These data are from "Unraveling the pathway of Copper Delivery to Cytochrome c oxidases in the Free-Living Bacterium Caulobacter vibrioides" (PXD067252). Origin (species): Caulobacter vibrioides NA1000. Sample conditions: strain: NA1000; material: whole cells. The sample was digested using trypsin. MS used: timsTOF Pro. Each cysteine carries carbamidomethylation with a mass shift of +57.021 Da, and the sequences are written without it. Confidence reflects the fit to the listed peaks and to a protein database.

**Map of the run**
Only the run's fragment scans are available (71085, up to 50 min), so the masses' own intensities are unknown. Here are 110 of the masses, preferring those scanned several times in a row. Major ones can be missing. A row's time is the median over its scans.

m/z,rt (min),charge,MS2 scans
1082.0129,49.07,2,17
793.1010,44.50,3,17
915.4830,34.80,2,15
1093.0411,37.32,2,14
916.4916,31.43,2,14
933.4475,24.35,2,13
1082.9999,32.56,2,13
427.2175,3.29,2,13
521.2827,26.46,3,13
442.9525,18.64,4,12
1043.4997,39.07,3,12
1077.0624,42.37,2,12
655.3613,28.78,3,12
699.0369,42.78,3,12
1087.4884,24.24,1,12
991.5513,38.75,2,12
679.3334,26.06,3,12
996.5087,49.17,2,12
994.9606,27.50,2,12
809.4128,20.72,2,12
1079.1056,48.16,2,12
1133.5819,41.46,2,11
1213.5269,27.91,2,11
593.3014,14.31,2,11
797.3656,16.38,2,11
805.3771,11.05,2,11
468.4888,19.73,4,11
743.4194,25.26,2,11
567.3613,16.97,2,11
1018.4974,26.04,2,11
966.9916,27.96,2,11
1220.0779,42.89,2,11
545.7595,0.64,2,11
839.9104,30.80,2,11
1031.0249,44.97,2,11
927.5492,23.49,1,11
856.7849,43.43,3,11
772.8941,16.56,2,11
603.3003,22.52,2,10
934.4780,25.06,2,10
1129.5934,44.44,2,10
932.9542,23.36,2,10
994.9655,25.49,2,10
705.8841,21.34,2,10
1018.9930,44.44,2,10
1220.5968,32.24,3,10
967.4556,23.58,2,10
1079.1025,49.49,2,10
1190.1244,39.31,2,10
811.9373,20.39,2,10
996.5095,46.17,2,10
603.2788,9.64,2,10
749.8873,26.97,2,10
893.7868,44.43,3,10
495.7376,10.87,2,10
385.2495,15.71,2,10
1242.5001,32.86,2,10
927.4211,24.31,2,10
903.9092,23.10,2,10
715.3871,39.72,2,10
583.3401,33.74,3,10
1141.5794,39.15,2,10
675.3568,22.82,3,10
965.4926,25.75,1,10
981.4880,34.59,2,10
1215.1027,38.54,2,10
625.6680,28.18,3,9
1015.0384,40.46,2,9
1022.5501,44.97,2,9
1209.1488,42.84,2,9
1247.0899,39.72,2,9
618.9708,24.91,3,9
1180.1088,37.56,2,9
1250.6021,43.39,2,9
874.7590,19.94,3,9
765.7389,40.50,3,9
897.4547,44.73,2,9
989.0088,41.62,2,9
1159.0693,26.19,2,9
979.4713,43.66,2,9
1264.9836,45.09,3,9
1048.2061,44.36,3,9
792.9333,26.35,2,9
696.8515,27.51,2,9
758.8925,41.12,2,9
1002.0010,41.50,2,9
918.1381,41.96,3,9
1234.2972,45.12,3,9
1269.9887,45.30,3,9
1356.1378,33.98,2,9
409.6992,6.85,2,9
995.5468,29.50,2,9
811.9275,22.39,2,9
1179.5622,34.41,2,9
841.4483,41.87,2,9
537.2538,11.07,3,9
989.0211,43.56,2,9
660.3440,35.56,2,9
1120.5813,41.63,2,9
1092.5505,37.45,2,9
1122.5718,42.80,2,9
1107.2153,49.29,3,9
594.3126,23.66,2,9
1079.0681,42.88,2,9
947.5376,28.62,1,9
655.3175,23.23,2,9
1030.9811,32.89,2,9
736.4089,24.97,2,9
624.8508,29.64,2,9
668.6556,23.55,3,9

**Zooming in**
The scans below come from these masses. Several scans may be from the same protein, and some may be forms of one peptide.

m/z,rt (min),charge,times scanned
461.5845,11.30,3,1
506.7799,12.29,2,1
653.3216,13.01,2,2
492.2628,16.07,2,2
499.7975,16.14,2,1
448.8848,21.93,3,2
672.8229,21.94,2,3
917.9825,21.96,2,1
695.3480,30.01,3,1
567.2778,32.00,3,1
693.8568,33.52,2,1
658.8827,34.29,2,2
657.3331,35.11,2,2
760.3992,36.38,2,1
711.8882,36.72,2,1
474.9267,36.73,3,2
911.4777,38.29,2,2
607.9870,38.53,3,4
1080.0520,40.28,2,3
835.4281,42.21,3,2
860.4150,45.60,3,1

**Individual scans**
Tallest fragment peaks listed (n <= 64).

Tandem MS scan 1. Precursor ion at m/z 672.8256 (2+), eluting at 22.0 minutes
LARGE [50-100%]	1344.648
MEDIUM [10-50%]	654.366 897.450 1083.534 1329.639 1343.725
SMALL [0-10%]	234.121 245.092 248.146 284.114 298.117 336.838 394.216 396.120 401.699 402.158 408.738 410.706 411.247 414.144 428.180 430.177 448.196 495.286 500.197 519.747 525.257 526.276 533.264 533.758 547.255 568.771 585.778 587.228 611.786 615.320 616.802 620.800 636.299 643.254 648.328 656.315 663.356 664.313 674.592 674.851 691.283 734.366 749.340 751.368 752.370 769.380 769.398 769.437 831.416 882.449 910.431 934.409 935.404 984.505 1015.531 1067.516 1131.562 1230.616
Peak annotations:
411.25  y3 +HVR
526.28  y4 +D
654.37  y5 +K
769.40  y6 +D
897.45  y7 +Q
1083.53  y8 +W
1230.62  y9 +F
448.20  b3 +NFW
691.28  b5 +QD
934.41  b7 +KD
585.78  b9^2+ +HV
394.22  y3-NH3
752.37  y6-NH3
533.26  y8-H2O^2+
533.76  y8-NH3^2+
245.09  b2-NH3
234.12  a2
664.31  precursor-NH3^2+
1344.65  precursor
430.18  int(WQD)
Putative peptide: NFWQDKDHVR
ID confidence: confident
Could also be: none close

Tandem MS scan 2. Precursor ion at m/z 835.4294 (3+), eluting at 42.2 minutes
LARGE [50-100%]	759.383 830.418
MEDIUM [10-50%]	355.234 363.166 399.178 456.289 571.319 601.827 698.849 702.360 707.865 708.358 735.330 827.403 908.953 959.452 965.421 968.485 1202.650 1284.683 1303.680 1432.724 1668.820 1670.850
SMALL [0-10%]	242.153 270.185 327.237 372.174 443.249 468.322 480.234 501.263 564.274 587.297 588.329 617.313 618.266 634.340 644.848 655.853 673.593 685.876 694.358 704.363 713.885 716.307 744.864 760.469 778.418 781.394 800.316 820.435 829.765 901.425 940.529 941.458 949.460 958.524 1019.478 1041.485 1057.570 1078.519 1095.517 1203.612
Peak annotations:
456.29  y4
571.32  y5 +D
702.36  y6 +M
759.38  y7 +G
830.42  y8 +A
959.45  y9 +E
480.23  y9^2+
242.15  b3 +AVA
355.23  b4 +L
468.32  b5 +L
940.53  b10
1202.65  b12 +DF
601.83  b12^2+
1303.68  b13 +T
1432.72  b14 +E
941.46  y9-H2O
707.87  b14-H2O^2+
708.36  b14-NH3^2+
327.24  a4
829.77  precursor-NH3^3+
372.17  int(EIE)
443.25  int(LLTD)
Putative peptide: AVALLTDKGADFTEIEAGMDPALR
ID confidence: confident
Could also be: none close

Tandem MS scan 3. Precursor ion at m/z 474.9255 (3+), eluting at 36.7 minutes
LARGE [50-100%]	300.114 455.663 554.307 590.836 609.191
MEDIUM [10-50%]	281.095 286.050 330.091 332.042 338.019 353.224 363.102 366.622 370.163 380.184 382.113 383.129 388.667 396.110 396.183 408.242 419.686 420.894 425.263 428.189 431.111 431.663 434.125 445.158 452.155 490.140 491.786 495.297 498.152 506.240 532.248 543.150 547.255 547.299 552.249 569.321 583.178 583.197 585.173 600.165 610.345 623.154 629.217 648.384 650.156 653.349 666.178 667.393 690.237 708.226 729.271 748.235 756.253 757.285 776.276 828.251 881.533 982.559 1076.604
Peak annotations:
425.26  y3 +HLR
554.31  y4 +E
667.39  y5 +L
881.53  y7 +TL
982.56  y8 +T
491.79  y8^2+
590.84  y10^2+ +PT
408.24  y3-NH3
Putative peptide: GANPTTTLLEHLR
ID confidence: confident
Could also be: none close

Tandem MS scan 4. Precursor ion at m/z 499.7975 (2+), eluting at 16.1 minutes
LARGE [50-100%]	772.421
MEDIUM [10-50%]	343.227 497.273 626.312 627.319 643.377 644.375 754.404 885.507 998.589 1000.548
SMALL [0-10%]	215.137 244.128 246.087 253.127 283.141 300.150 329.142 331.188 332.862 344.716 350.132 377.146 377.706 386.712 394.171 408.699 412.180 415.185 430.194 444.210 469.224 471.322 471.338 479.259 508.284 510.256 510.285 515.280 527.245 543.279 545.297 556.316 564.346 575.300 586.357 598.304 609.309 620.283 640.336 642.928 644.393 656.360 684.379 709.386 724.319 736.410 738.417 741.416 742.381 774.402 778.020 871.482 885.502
Peak annotations:
471.32  y4
586.36  y5 +D
643.38  y6 +G
772.42  y7 +E
386.71  y7^2+
885.50  y8 +I
656.36  b6
754.40  y7-H2O
377.71  y7-H2O^2+
510.26  b5-H2O
998.59  precursor
430.19  int(EGDK)
Putative peptide: LIEGDKPVK
ID confidence: confident
Could also be: none close

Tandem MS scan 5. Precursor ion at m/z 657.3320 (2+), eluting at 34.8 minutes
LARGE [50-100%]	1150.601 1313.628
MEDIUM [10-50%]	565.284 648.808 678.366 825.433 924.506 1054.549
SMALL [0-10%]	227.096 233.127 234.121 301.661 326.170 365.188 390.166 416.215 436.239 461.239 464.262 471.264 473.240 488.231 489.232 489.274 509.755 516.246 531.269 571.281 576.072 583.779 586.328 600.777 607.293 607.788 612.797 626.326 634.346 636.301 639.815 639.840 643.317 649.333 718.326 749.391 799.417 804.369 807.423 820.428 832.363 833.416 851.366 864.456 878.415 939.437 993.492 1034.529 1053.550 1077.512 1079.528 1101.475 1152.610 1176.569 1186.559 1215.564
Peak annotations:
436.24  y4
565.28  y5 +E
678.37  y6 +I
825.43  y7 +F
924.51  y8 +V
1053.55  y9 +E
1150.60  y10 +P
390.17  b3 +YPE
489.23  b4 +V
636.30  b5 +F
749.39  b6 +I
878.42  b7 +E
807.42  y7-H2O
233.13  a2
461.24  a4
326.17  int(PEV)
473.24  int(PEVF)
489.27  int(EVFI)
Putative peptide: YPEVFIETSTK
ID confidence: confident
Could also be: none close

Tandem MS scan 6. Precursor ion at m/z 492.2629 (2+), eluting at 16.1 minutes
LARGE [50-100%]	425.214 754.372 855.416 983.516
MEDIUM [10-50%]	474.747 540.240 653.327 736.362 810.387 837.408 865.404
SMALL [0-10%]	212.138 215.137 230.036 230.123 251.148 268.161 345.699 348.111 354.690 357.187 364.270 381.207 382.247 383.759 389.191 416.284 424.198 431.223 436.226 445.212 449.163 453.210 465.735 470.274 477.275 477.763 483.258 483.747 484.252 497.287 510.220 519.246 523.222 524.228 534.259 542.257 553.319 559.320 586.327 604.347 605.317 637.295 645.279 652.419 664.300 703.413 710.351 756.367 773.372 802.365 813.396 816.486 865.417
Peak annotations:
425.21  y3 +SYR
540.24  y4 +D
653.33  y5 +L
754.37  y6 +T
855.42  y7 +T
523.22  y4-NH3
736.36  y6-H2O
837.41  y7-H2O
212.14  b2-H2O
483.26  precursor-H2O^2+
483.75  precursor-NH3^2+
983.52  precursor
215.14  int(TL)
Putative peptide: KTTLDSYR
ID confidence: confident
Could also be: none close

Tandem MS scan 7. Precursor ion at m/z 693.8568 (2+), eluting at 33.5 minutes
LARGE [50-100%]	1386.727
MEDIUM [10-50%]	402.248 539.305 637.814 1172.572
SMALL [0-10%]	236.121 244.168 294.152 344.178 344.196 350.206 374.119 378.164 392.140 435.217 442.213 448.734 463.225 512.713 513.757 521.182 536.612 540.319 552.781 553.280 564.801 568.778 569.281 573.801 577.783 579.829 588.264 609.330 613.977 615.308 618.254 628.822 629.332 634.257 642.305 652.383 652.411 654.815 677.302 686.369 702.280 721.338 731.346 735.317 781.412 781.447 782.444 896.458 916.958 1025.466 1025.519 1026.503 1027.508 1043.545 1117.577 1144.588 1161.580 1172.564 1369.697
Peak annotations:
402.25  y4
539.31  y5 +H
652.38  y6 +I
896.46  y8 +DE
448.73  y8^2+
1172.57  y10 +FE
735.32  b6
577.78  y10-H2O^2+
344.20  b3-H2O
588.26  b5-H2O
374.12  int(EDE)
378.16  int(TFE)
Putative peptide: LTFEDEIHGVAR
ID confidence: confident
Could also be: none close

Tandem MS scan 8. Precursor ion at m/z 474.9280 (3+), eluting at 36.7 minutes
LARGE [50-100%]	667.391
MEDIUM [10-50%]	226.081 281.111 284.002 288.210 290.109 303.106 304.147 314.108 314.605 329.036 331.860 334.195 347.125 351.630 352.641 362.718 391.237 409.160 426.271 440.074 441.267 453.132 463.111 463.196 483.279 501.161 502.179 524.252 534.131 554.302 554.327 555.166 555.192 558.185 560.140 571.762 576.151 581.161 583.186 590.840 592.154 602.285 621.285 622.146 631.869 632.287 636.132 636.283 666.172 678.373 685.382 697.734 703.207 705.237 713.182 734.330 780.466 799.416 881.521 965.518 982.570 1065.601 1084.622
The same precursor as scan 3 and at about the same time. Shared peaks include scan 3's y4, y5, y7, y8 and y10^2+.
Peak annotations:
554.30  y4
667.39  y5 +L
334.20  y5^2+
780.47  y6 +L
881.52  y7 +T
441.27  y7^2+
982.57  y8 +T
590.84  y10^2+ +PT
483.28  y8-NH3^2+
1065.60  y9-H2O
226.08  b3-NH3
524.25  b6-H2O
Putative peptide: GANPTTTLLEHLR
ID confidence: confident
Could also be: none close

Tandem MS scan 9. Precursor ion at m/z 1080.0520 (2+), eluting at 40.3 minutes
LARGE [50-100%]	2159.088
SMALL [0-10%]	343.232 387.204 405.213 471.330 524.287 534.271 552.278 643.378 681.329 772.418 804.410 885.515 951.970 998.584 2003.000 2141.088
Compared with scan 4, this peptide measures about 1160.51 Da heavier. Shared peaks include scan 4's y4, y6, y7 and y8.
Peak annotations:
343.23  y3 +PVK
471.33  y4 +K
643.38  y6 +GD
772.42  y7 +E
885.52  y8 +I
998.58  y9 +L
804.41  y14^2+
2003.00  y17 +TFF
405.21  b4
552.28  b5 +F
681.33  b6 +E
387.20  b4-H2O
534.27  b5-H2O
524.29  a5
2159.09  precursor
Putative peptide: GVTFFESETYLIEGDKPVK
ID confidence: confident
Could also be: none close

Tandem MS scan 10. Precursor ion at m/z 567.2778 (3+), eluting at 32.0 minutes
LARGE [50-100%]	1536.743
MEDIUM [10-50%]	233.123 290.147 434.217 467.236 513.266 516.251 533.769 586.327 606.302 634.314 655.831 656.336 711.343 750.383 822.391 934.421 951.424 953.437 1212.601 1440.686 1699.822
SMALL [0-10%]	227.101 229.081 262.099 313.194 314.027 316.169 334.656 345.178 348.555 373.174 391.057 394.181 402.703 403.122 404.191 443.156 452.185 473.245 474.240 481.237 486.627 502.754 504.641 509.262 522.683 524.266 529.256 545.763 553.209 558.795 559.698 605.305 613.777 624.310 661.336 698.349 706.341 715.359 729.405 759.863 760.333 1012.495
Peak annotations:
290.15  y2 +DR
634.31  y5 +TKD
822.39  y7 +TS
951.42  y8 +E
606.30  y10^2+ +FI
655.83  y11^2+ +V
1536.74  y13 +PE
516.25  y4-NH3
402.70  y7-H2O^2+
934.42  y8-NH3
711.34  y12-H2O^2+
759.86  y13-H2O^2+
1699.82  precursor
345.18  int(TKD)
715.36  int(PEVFIE)
656.34  y11^2+ isotope
Putative peptide: YPEVFIETSTKDDR
ID confidence: confident
Could also be: none close

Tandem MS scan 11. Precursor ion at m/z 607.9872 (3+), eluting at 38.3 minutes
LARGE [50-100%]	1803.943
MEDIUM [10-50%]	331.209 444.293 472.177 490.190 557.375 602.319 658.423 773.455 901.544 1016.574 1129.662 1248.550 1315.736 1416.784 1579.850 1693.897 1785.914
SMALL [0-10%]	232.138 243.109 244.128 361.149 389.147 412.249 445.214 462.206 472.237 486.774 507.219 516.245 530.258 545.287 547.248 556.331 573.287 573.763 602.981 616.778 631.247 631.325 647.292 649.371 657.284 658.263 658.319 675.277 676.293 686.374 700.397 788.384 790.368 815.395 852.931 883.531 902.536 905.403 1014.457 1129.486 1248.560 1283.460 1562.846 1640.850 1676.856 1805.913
Peak annotations:
232.14  y2 +GR
331.21  y3 +V
444.29  y4 +L
557.38  y5 +L
658.42  y6 +T
773.46  y7 +D
901.54  y8 +K
1016.57  y9 +D
1129.66  y10 +L
1315.74  y11 +W
1416.78  y12 +T
1579.85  y13 +Y
1693.90  y14 +N
243.11  b2 +QN
507.22  b4 +YT
883.53  y8-H2O
556.33  y10-H2O^2+
649.37  y11-H2O^2+
1676.86  y14-NH3
389.15  b3-NH3
490.19  b4-NH3
516.25  b8-H2O^2+
573.76  b9-H2O^2+
1248.55  b10-NH3
602.32  precursor-NH3^3+
244.13  int(DK)
472.24  int(LDKD)
Putative peptide: QNYTWLDKDTLLVGR
ID confidence: confident
Could also be: none close

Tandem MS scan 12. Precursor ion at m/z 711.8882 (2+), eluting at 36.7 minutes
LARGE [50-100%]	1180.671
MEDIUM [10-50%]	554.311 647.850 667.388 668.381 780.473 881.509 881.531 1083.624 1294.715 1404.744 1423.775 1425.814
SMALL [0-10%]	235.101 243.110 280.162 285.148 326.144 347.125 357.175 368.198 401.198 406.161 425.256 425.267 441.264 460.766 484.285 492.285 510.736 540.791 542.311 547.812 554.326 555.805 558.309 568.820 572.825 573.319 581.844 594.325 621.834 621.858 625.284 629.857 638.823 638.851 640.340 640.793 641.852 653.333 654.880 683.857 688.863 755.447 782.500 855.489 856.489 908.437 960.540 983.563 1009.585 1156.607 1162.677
The same neutral mass as scan 8, at another charge and at about the same time. Recurring here: scan 8's y4, y5, y6, y7 and y7^2+.
Peak annotations:
425.27  y3 +HLR
554.31  y4 +E
667.39  y5 +L
780.47  y6 +L
881.53  y7 +T
441.26  y7^2+
1083.62  y9 +TT
542.31  y9^2+
1180.67  y10 +P
1294.72  y11 +N
647.85  y11^2+
243.11  b3 +GAN
1162.68  y10-H2O
638.85  y11-H2O^2+
625.28  b7-H2O
Putative peptide: GANPTTTLLEHLR
ID confidence: confident
Could also be: none close

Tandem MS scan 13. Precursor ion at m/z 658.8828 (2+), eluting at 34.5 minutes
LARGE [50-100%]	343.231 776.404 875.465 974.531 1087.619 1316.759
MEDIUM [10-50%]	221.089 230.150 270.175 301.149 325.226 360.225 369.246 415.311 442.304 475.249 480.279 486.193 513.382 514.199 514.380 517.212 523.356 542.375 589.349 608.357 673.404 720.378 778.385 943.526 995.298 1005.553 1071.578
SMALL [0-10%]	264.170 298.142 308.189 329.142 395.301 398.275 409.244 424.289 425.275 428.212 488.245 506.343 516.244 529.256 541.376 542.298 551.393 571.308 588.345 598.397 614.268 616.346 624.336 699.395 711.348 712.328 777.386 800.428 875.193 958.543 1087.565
Peak annotations:
360.23  y3 +NVK
475.25  y4 +D
588.35  y5 +L
776.40  y7 +GM
875.47  y8 +V
974.53  y9 +V
1087.62  y10 +L
608.36  y11^2+ +K
230.15  b2 +TK
343.23  b3 +L
442.30  b4 +V
541.38  b5 +V
598.40  b6 +G
1071.58  b10
571.31  y5-NH3
325.23  b3-H2O
424.29  b4-H2O
425.28  b4-NH3
523.36  b5-H2O
1316.76  precursor
Putative peptide: TKLVVGMLDNVK
ID confidence: confident
Could also be: none close

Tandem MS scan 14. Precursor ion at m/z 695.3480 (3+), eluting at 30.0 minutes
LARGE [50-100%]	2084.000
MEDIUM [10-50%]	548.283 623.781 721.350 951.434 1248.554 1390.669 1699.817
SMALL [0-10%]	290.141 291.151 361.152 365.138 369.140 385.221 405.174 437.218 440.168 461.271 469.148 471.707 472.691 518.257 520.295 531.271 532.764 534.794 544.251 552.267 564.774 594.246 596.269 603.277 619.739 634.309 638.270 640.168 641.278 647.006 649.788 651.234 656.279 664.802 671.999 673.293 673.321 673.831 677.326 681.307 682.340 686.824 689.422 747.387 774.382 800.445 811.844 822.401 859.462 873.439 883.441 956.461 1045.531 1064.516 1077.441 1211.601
Against scan 10, this peptide measures about 384.21 Da heavier. Shared peaks include scan 10's y2, y5, y7 and y8.
Peak annotations:
290.14  y2 +DR
405.17  y3 +D
634.31  y5 +TK
721.35  y6 +S
822.40  y7 +T
951.43  y8 +E
1064.52  y9 +I
532.76  y9^2+
1211.60  y10 +F
1699.82  y14
385.22  b4
548.28  b5 +Y
774.38  b7 +PE
873.44  b8 +V
437.22  b8^2+
682.34  b12^2+
673.83  b12-NH3^2+
518.26  int(KYPE)
Putative peptide: AGQKYPEVFIETSTKDDR
ID confidence: confident
Could also be: none close

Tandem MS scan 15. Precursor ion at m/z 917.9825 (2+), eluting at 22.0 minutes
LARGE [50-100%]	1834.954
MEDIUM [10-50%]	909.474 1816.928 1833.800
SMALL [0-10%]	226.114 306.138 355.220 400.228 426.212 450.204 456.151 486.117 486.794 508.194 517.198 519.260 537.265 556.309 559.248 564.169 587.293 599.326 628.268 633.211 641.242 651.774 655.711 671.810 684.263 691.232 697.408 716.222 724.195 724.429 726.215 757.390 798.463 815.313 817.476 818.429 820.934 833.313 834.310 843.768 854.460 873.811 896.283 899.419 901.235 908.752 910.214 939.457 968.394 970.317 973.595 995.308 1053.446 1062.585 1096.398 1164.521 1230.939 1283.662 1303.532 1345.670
Peak annotations:
400.23  y3 +PQR
599.33  y5 +AQ
939.46  y8 +QPD
818.43  y14^2+
909.47  precursor-NH3^2+
1834.95  precursor
Putative peptide: QAPQKPFVQPDAQPQR
ID confidence: fairly confident
Could also be: none close

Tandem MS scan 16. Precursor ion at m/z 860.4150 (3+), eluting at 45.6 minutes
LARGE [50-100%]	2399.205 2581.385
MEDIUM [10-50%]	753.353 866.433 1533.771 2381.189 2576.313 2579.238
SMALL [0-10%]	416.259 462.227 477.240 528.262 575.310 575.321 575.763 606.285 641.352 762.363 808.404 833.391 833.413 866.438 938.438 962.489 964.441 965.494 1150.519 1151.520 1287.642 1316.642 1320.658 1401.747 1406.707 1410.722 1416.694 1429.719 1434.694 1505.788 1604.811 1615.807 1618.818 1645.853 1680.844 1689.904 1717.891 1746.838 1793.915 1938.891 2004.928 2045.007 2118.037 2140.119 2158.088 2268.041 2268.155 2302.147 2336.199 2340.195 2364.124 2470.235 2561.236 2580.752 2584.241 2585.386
Peak annotations:
462.23  y4
575.31  y5 +I
833.39  y7 +EE
964.44  y8 +M
1150.52  y9 +W
575.76  y9^2+
762.36  y12^2+ +PYL
1938.89  y16
2268.04  y19 +SEL
528.26  b5
641.35  b6 +L
1316.64  b12
1429.72  b13 +L
1615.81  b14 +W
808.40  b14^2+
1746.84  b15 +M
938.44  b16^2+ +E
2004.93  b17 +E
2118.04  b18 +I
753.35  y12-H2O^2+
2364.12  y20-NH3
2579.24  precursor
Putative peptide: TPLSELGKDDPYLWMEEIEGTR
ID confidence: confident
Could also be: none close

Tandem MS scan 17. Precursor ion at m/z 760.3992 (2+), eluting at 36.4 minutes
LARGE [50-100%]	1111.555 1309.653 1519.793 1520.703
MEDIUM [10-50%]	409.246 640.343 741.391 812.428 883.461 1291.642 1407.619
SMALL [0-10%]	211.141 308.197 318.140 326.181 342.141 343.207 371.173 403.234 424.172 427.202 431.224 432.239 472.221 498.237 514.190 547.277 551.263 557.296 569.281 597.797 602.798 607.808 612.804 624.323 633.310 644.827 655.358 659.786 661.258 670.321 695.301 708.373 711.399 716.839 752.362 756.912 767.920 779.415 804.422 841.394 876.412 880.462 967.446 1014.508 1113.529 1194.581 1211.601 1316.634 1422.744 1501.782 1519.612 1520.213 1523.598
Peak annotations: none made
Putative peptide: unassigned

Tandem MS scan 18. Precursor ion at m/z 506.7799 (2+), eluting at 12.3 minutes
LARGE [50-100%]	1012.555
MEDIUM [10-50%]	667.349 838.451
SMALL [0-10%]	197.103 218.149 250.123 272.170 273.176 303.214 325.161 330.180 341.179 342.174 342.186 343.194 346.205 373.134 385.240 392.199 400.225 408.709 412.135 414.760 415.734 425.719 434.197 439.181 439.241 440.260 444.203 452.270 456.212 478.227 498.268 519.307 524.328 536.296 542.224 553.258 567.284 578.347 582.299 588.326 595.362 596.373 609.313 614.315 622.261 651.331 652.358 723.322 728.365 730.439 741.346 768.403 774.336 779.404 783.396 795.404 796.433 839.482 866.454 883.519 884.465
Peak annotations:
218.15  y2 +AK
346.21  y3 +Q
400.23  y7^2+
342.19  b3 +RGQ
439.24  b4 +P
667.35  b6 +LD
795.40  b7 +Q
866.45  b8 +A
444.20  y4-NH3
838.45  y8-H2O
197.10  b2-NH3
325.16  b3-NH3
498.27  precursor-NH3^2+
1012.56  precursor
Putative peptide: RGQPLDQAK
ID confidence: confident
Could also be: none close

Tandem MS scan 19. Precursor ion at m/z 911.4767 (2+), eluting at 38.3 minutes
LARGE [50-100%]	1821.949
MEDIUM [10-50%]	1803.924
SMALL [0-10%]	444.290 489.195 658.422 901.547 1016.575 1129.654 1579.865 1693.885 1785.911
Same neutral mass as scan 11, at another charge and at about the same time. Recurring here: that scan's y4, y6, y8, y9, y10, y13 and y14.
Peak annotations:
444.29  y4
658.42  y6 +TL
901.55  y8 +KD
1016.58  y9 +D
1129.65  y10 +L
1579.87  y13 +YTW
1693.89  y14 +N
1821.95  precursor
Putative peptide: QNYTWLDKDTLLVGR
ID confidence: fairly confident
Could also be: none close

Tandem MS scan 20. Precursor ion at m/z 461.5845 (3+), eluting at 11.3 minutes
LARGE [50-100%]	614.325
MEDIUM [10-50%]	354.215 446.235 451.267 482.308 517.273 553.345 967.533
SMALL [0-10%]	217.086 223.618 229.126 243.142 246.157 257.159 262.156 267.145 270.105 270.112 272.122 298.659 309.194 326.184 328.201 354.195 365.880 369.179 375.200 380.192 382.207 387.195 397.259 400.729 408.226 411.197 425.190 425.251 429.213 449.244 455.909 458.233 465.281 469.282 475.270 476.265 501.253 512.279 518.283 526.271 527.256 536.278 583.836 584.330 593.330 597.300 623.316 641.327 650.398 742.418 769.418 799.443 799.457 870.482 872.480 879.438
Peak annotations:
246.16  y2 +AR
375.20  y3 +E
446.24  y4 +A
223.62  y4^2+
517.27  y5 +A
614.33  y6 +P
742.42  y7 +K
799.44  y8 +G
870.48  y9 +A
967.53  y10 +P
365.88  y11^3+ +K
583.84  y12^2+ +A
217.09  b2 +DT
641.33  b7
769.42  b8 +K
229.13  y2-NH3
429.21  y4-NH3
597.30  y6-NH3
298.66  y6-H2O^2+
475.27  y10-H2O^2+
270.11  b3-H2O
623.32  b7-H2O
455.91  precursor-NH3^3+
257.16  int(AGK)
272.12  int(AAE)
354.22  int(KPAG)
369.18  int(PAAE)
451.27  int(PAGKP)
Putative peptide: DTAKPAGKPAAEAR
ID confidence: confident
Could also be: none close

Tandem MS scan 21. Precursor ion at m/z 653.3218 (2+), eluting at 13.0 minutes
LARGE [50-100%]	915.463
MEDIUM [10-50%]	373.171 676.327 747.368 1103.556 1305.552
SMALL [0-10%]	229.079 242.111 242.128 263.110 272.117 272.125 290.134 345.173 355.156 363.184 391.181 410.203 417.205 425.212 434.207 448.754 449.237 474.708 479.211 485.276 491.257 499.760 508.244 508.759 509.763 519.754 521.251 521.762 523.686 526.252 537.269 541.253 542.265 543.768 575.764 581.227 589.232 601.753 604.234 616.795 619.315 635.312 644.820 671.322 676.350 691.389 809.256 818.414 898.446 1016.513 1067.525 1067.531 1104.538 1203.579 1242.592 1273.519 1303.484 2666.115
Peak annotations:
491.26  y5
619.32  y6 +Q
747.37  y8 +AG
818.41  y9 +A
915.46  y10 +P
1016.51  y11 +T
508.76  y11^2+
290.13  b3 +TTS
391.18  b4 +T
417.21  y4-NH3
272.13  b3-H2O
373.17  b4-H2O
363.18  a4
425.21  int(PAAGQ)
Putative peptide: TTSTPAAGQGASTR
ID confidence: confident
Could also be: none close

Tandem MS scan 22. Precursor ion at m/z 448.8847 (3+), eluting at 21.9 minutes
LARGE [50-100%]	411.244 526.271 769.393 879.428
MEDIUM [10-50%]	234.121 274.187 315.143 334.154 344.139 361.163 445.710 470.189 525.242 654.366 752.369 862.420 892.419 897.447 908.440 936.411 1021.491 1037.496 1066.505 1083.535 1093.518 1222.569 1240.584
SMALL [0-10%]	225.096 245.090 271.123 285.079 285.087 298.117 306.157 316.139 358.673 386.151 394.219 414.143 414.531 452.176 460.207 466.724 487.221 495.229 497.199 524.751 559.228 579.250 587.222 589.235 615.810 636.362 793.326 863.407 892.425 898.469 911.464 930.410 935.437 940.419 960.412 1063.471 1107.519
The same neutral mass as scan 1, at another charge and at about the same time. The peaks in common include scan 1's y3, y4, y5, y6, y7 and y8.
Peak annotations:
274.19  y2 +VR
411.24  y3 +H
526.27  y4 +D
654.37  y5 +K
769.39  y6 +D
897.45  y7 +Q
1083.54  y8 +W
394.22  y3-NH3
636.36  y5-H2O
752.37  y6-NH3
1066.51  y8-NH3
245.09  b2-NH3
559.23  b4-NH3
234.12  a2
306.16  int(FW-CO)
315.14  int(WQ)
334.15  int(FW)
Putative peptide: NFWQDKDHVR
ID confidence: confident
Could also be: none close

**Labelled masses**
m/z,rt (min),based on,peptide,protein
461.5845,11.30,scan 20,DTAKPAGKPAAEAR,"Serine protease, peptidase family S9A (A0A0H3CD87)"
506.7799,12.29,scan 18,RGQPLDQAK,"Serine protease, peptidase family S9A (A0A0H3CD87)"
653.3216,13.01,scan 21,TTSTPAAGQGASTR,Uncharacterized protein (A0A0H3CCJ5)
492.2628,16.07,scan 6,KTTLDSYR,"Serine protease, peptidase family S9A (A0A0H3CD87)"
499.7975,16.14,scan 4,LIEGDKPVK,"Serine protease, peptidase family S9A (A0A0H3CD87)"
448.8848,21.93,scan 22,NFWQDKDHVR,"Serine protease, peptidase family S9A (A0A0H3CD87)"
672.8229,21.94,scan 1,NFWQDKDHVR,"Serine protease, peptidase family S9A (A0A0H3CD87)"
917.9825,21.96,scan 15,QAPQKPFVQPDAQPQR,Uncharacterized protein (A0A0H3CCJ5)
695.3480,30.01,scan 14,AGQKYPEVFIETSTKDDR,"Serine protease, peptidase family S9A (A0A0H3CD87)"
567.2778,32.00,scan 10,YPEVFIETSTKDDR,"Serine protease, peptidase family S9A (A0A0H3CD87)"
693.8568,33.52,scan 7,LTFEDEIHGVAR,Xanthine dehydrogenase small subunit (A0A0H3CB95)
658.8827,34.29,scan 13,TKLVVGMLDNVK,"Serine protease, peptidase family S9A (A0A0H3CD87)"
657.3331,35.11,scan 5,YPEVFIETSTK,"Serine protease, peptidase family S9A (A0A0H3CD87)"
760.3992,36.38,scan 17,no label,-
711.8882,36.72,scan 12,GANPTTTLLEHLR,Xanthine dehydrogenase small subunit (A0A0H3CB95)
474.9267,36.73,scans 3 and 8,GANPTTTLLEHLR,Xanthine dehydrogenase small subunit (A0A0H3CB95)
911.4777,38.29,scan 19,QNYTWLDKDTLLVGR,"Serine protease, peptidase family S9A (A0A0H3CD87)"
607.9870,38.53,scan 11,QNYTWLDKDTLLVGR,"Serine protease, peptidase family S9A (A0A0H3CD87)"
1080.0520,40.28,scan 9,GVTFFESETYLIEGDKPVK,"Serine protease, peptidase family S9A (A0A0H3CD87)"
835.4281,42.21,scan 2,AVALLTDKGADFTEIEAGMDPALR,Glutaredoxin (A0A0H3C4T7)
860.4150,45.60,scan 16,TPLSELGKDDPYLWMEEIEGTR,"Serine protease, peptidase family S9A (A0A0H3CD87)"

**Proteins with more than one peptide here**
- Scans 1, 4, 5, 6, 9, 10, 11, 13, 14, 16, 18, 19, 20 and 22: 12 peptides of Serine protease, peptidase family S9A (CCNA_03802, A0A0H3CD87). These scans cover residues 24-59, 111-120, 125-132, 206-220, 241-249, 281-299, 371-382 and 645-662 of its 718 residues.
- Scans 3, 7, 8 and 12: 2 peptides of Xanthine dehydrogenase small subunit (CCNA_02702, A0A0H3CB95). These scans cover residues 18-30 and 183-194 of its 482 residues.
- Scans 15 and 21: 2 peptides of Uncharacterized protein (CCNA_03790, A0A0H3CCJ5). These scans cover residues 16-29 and 64-79 of its 91 residues.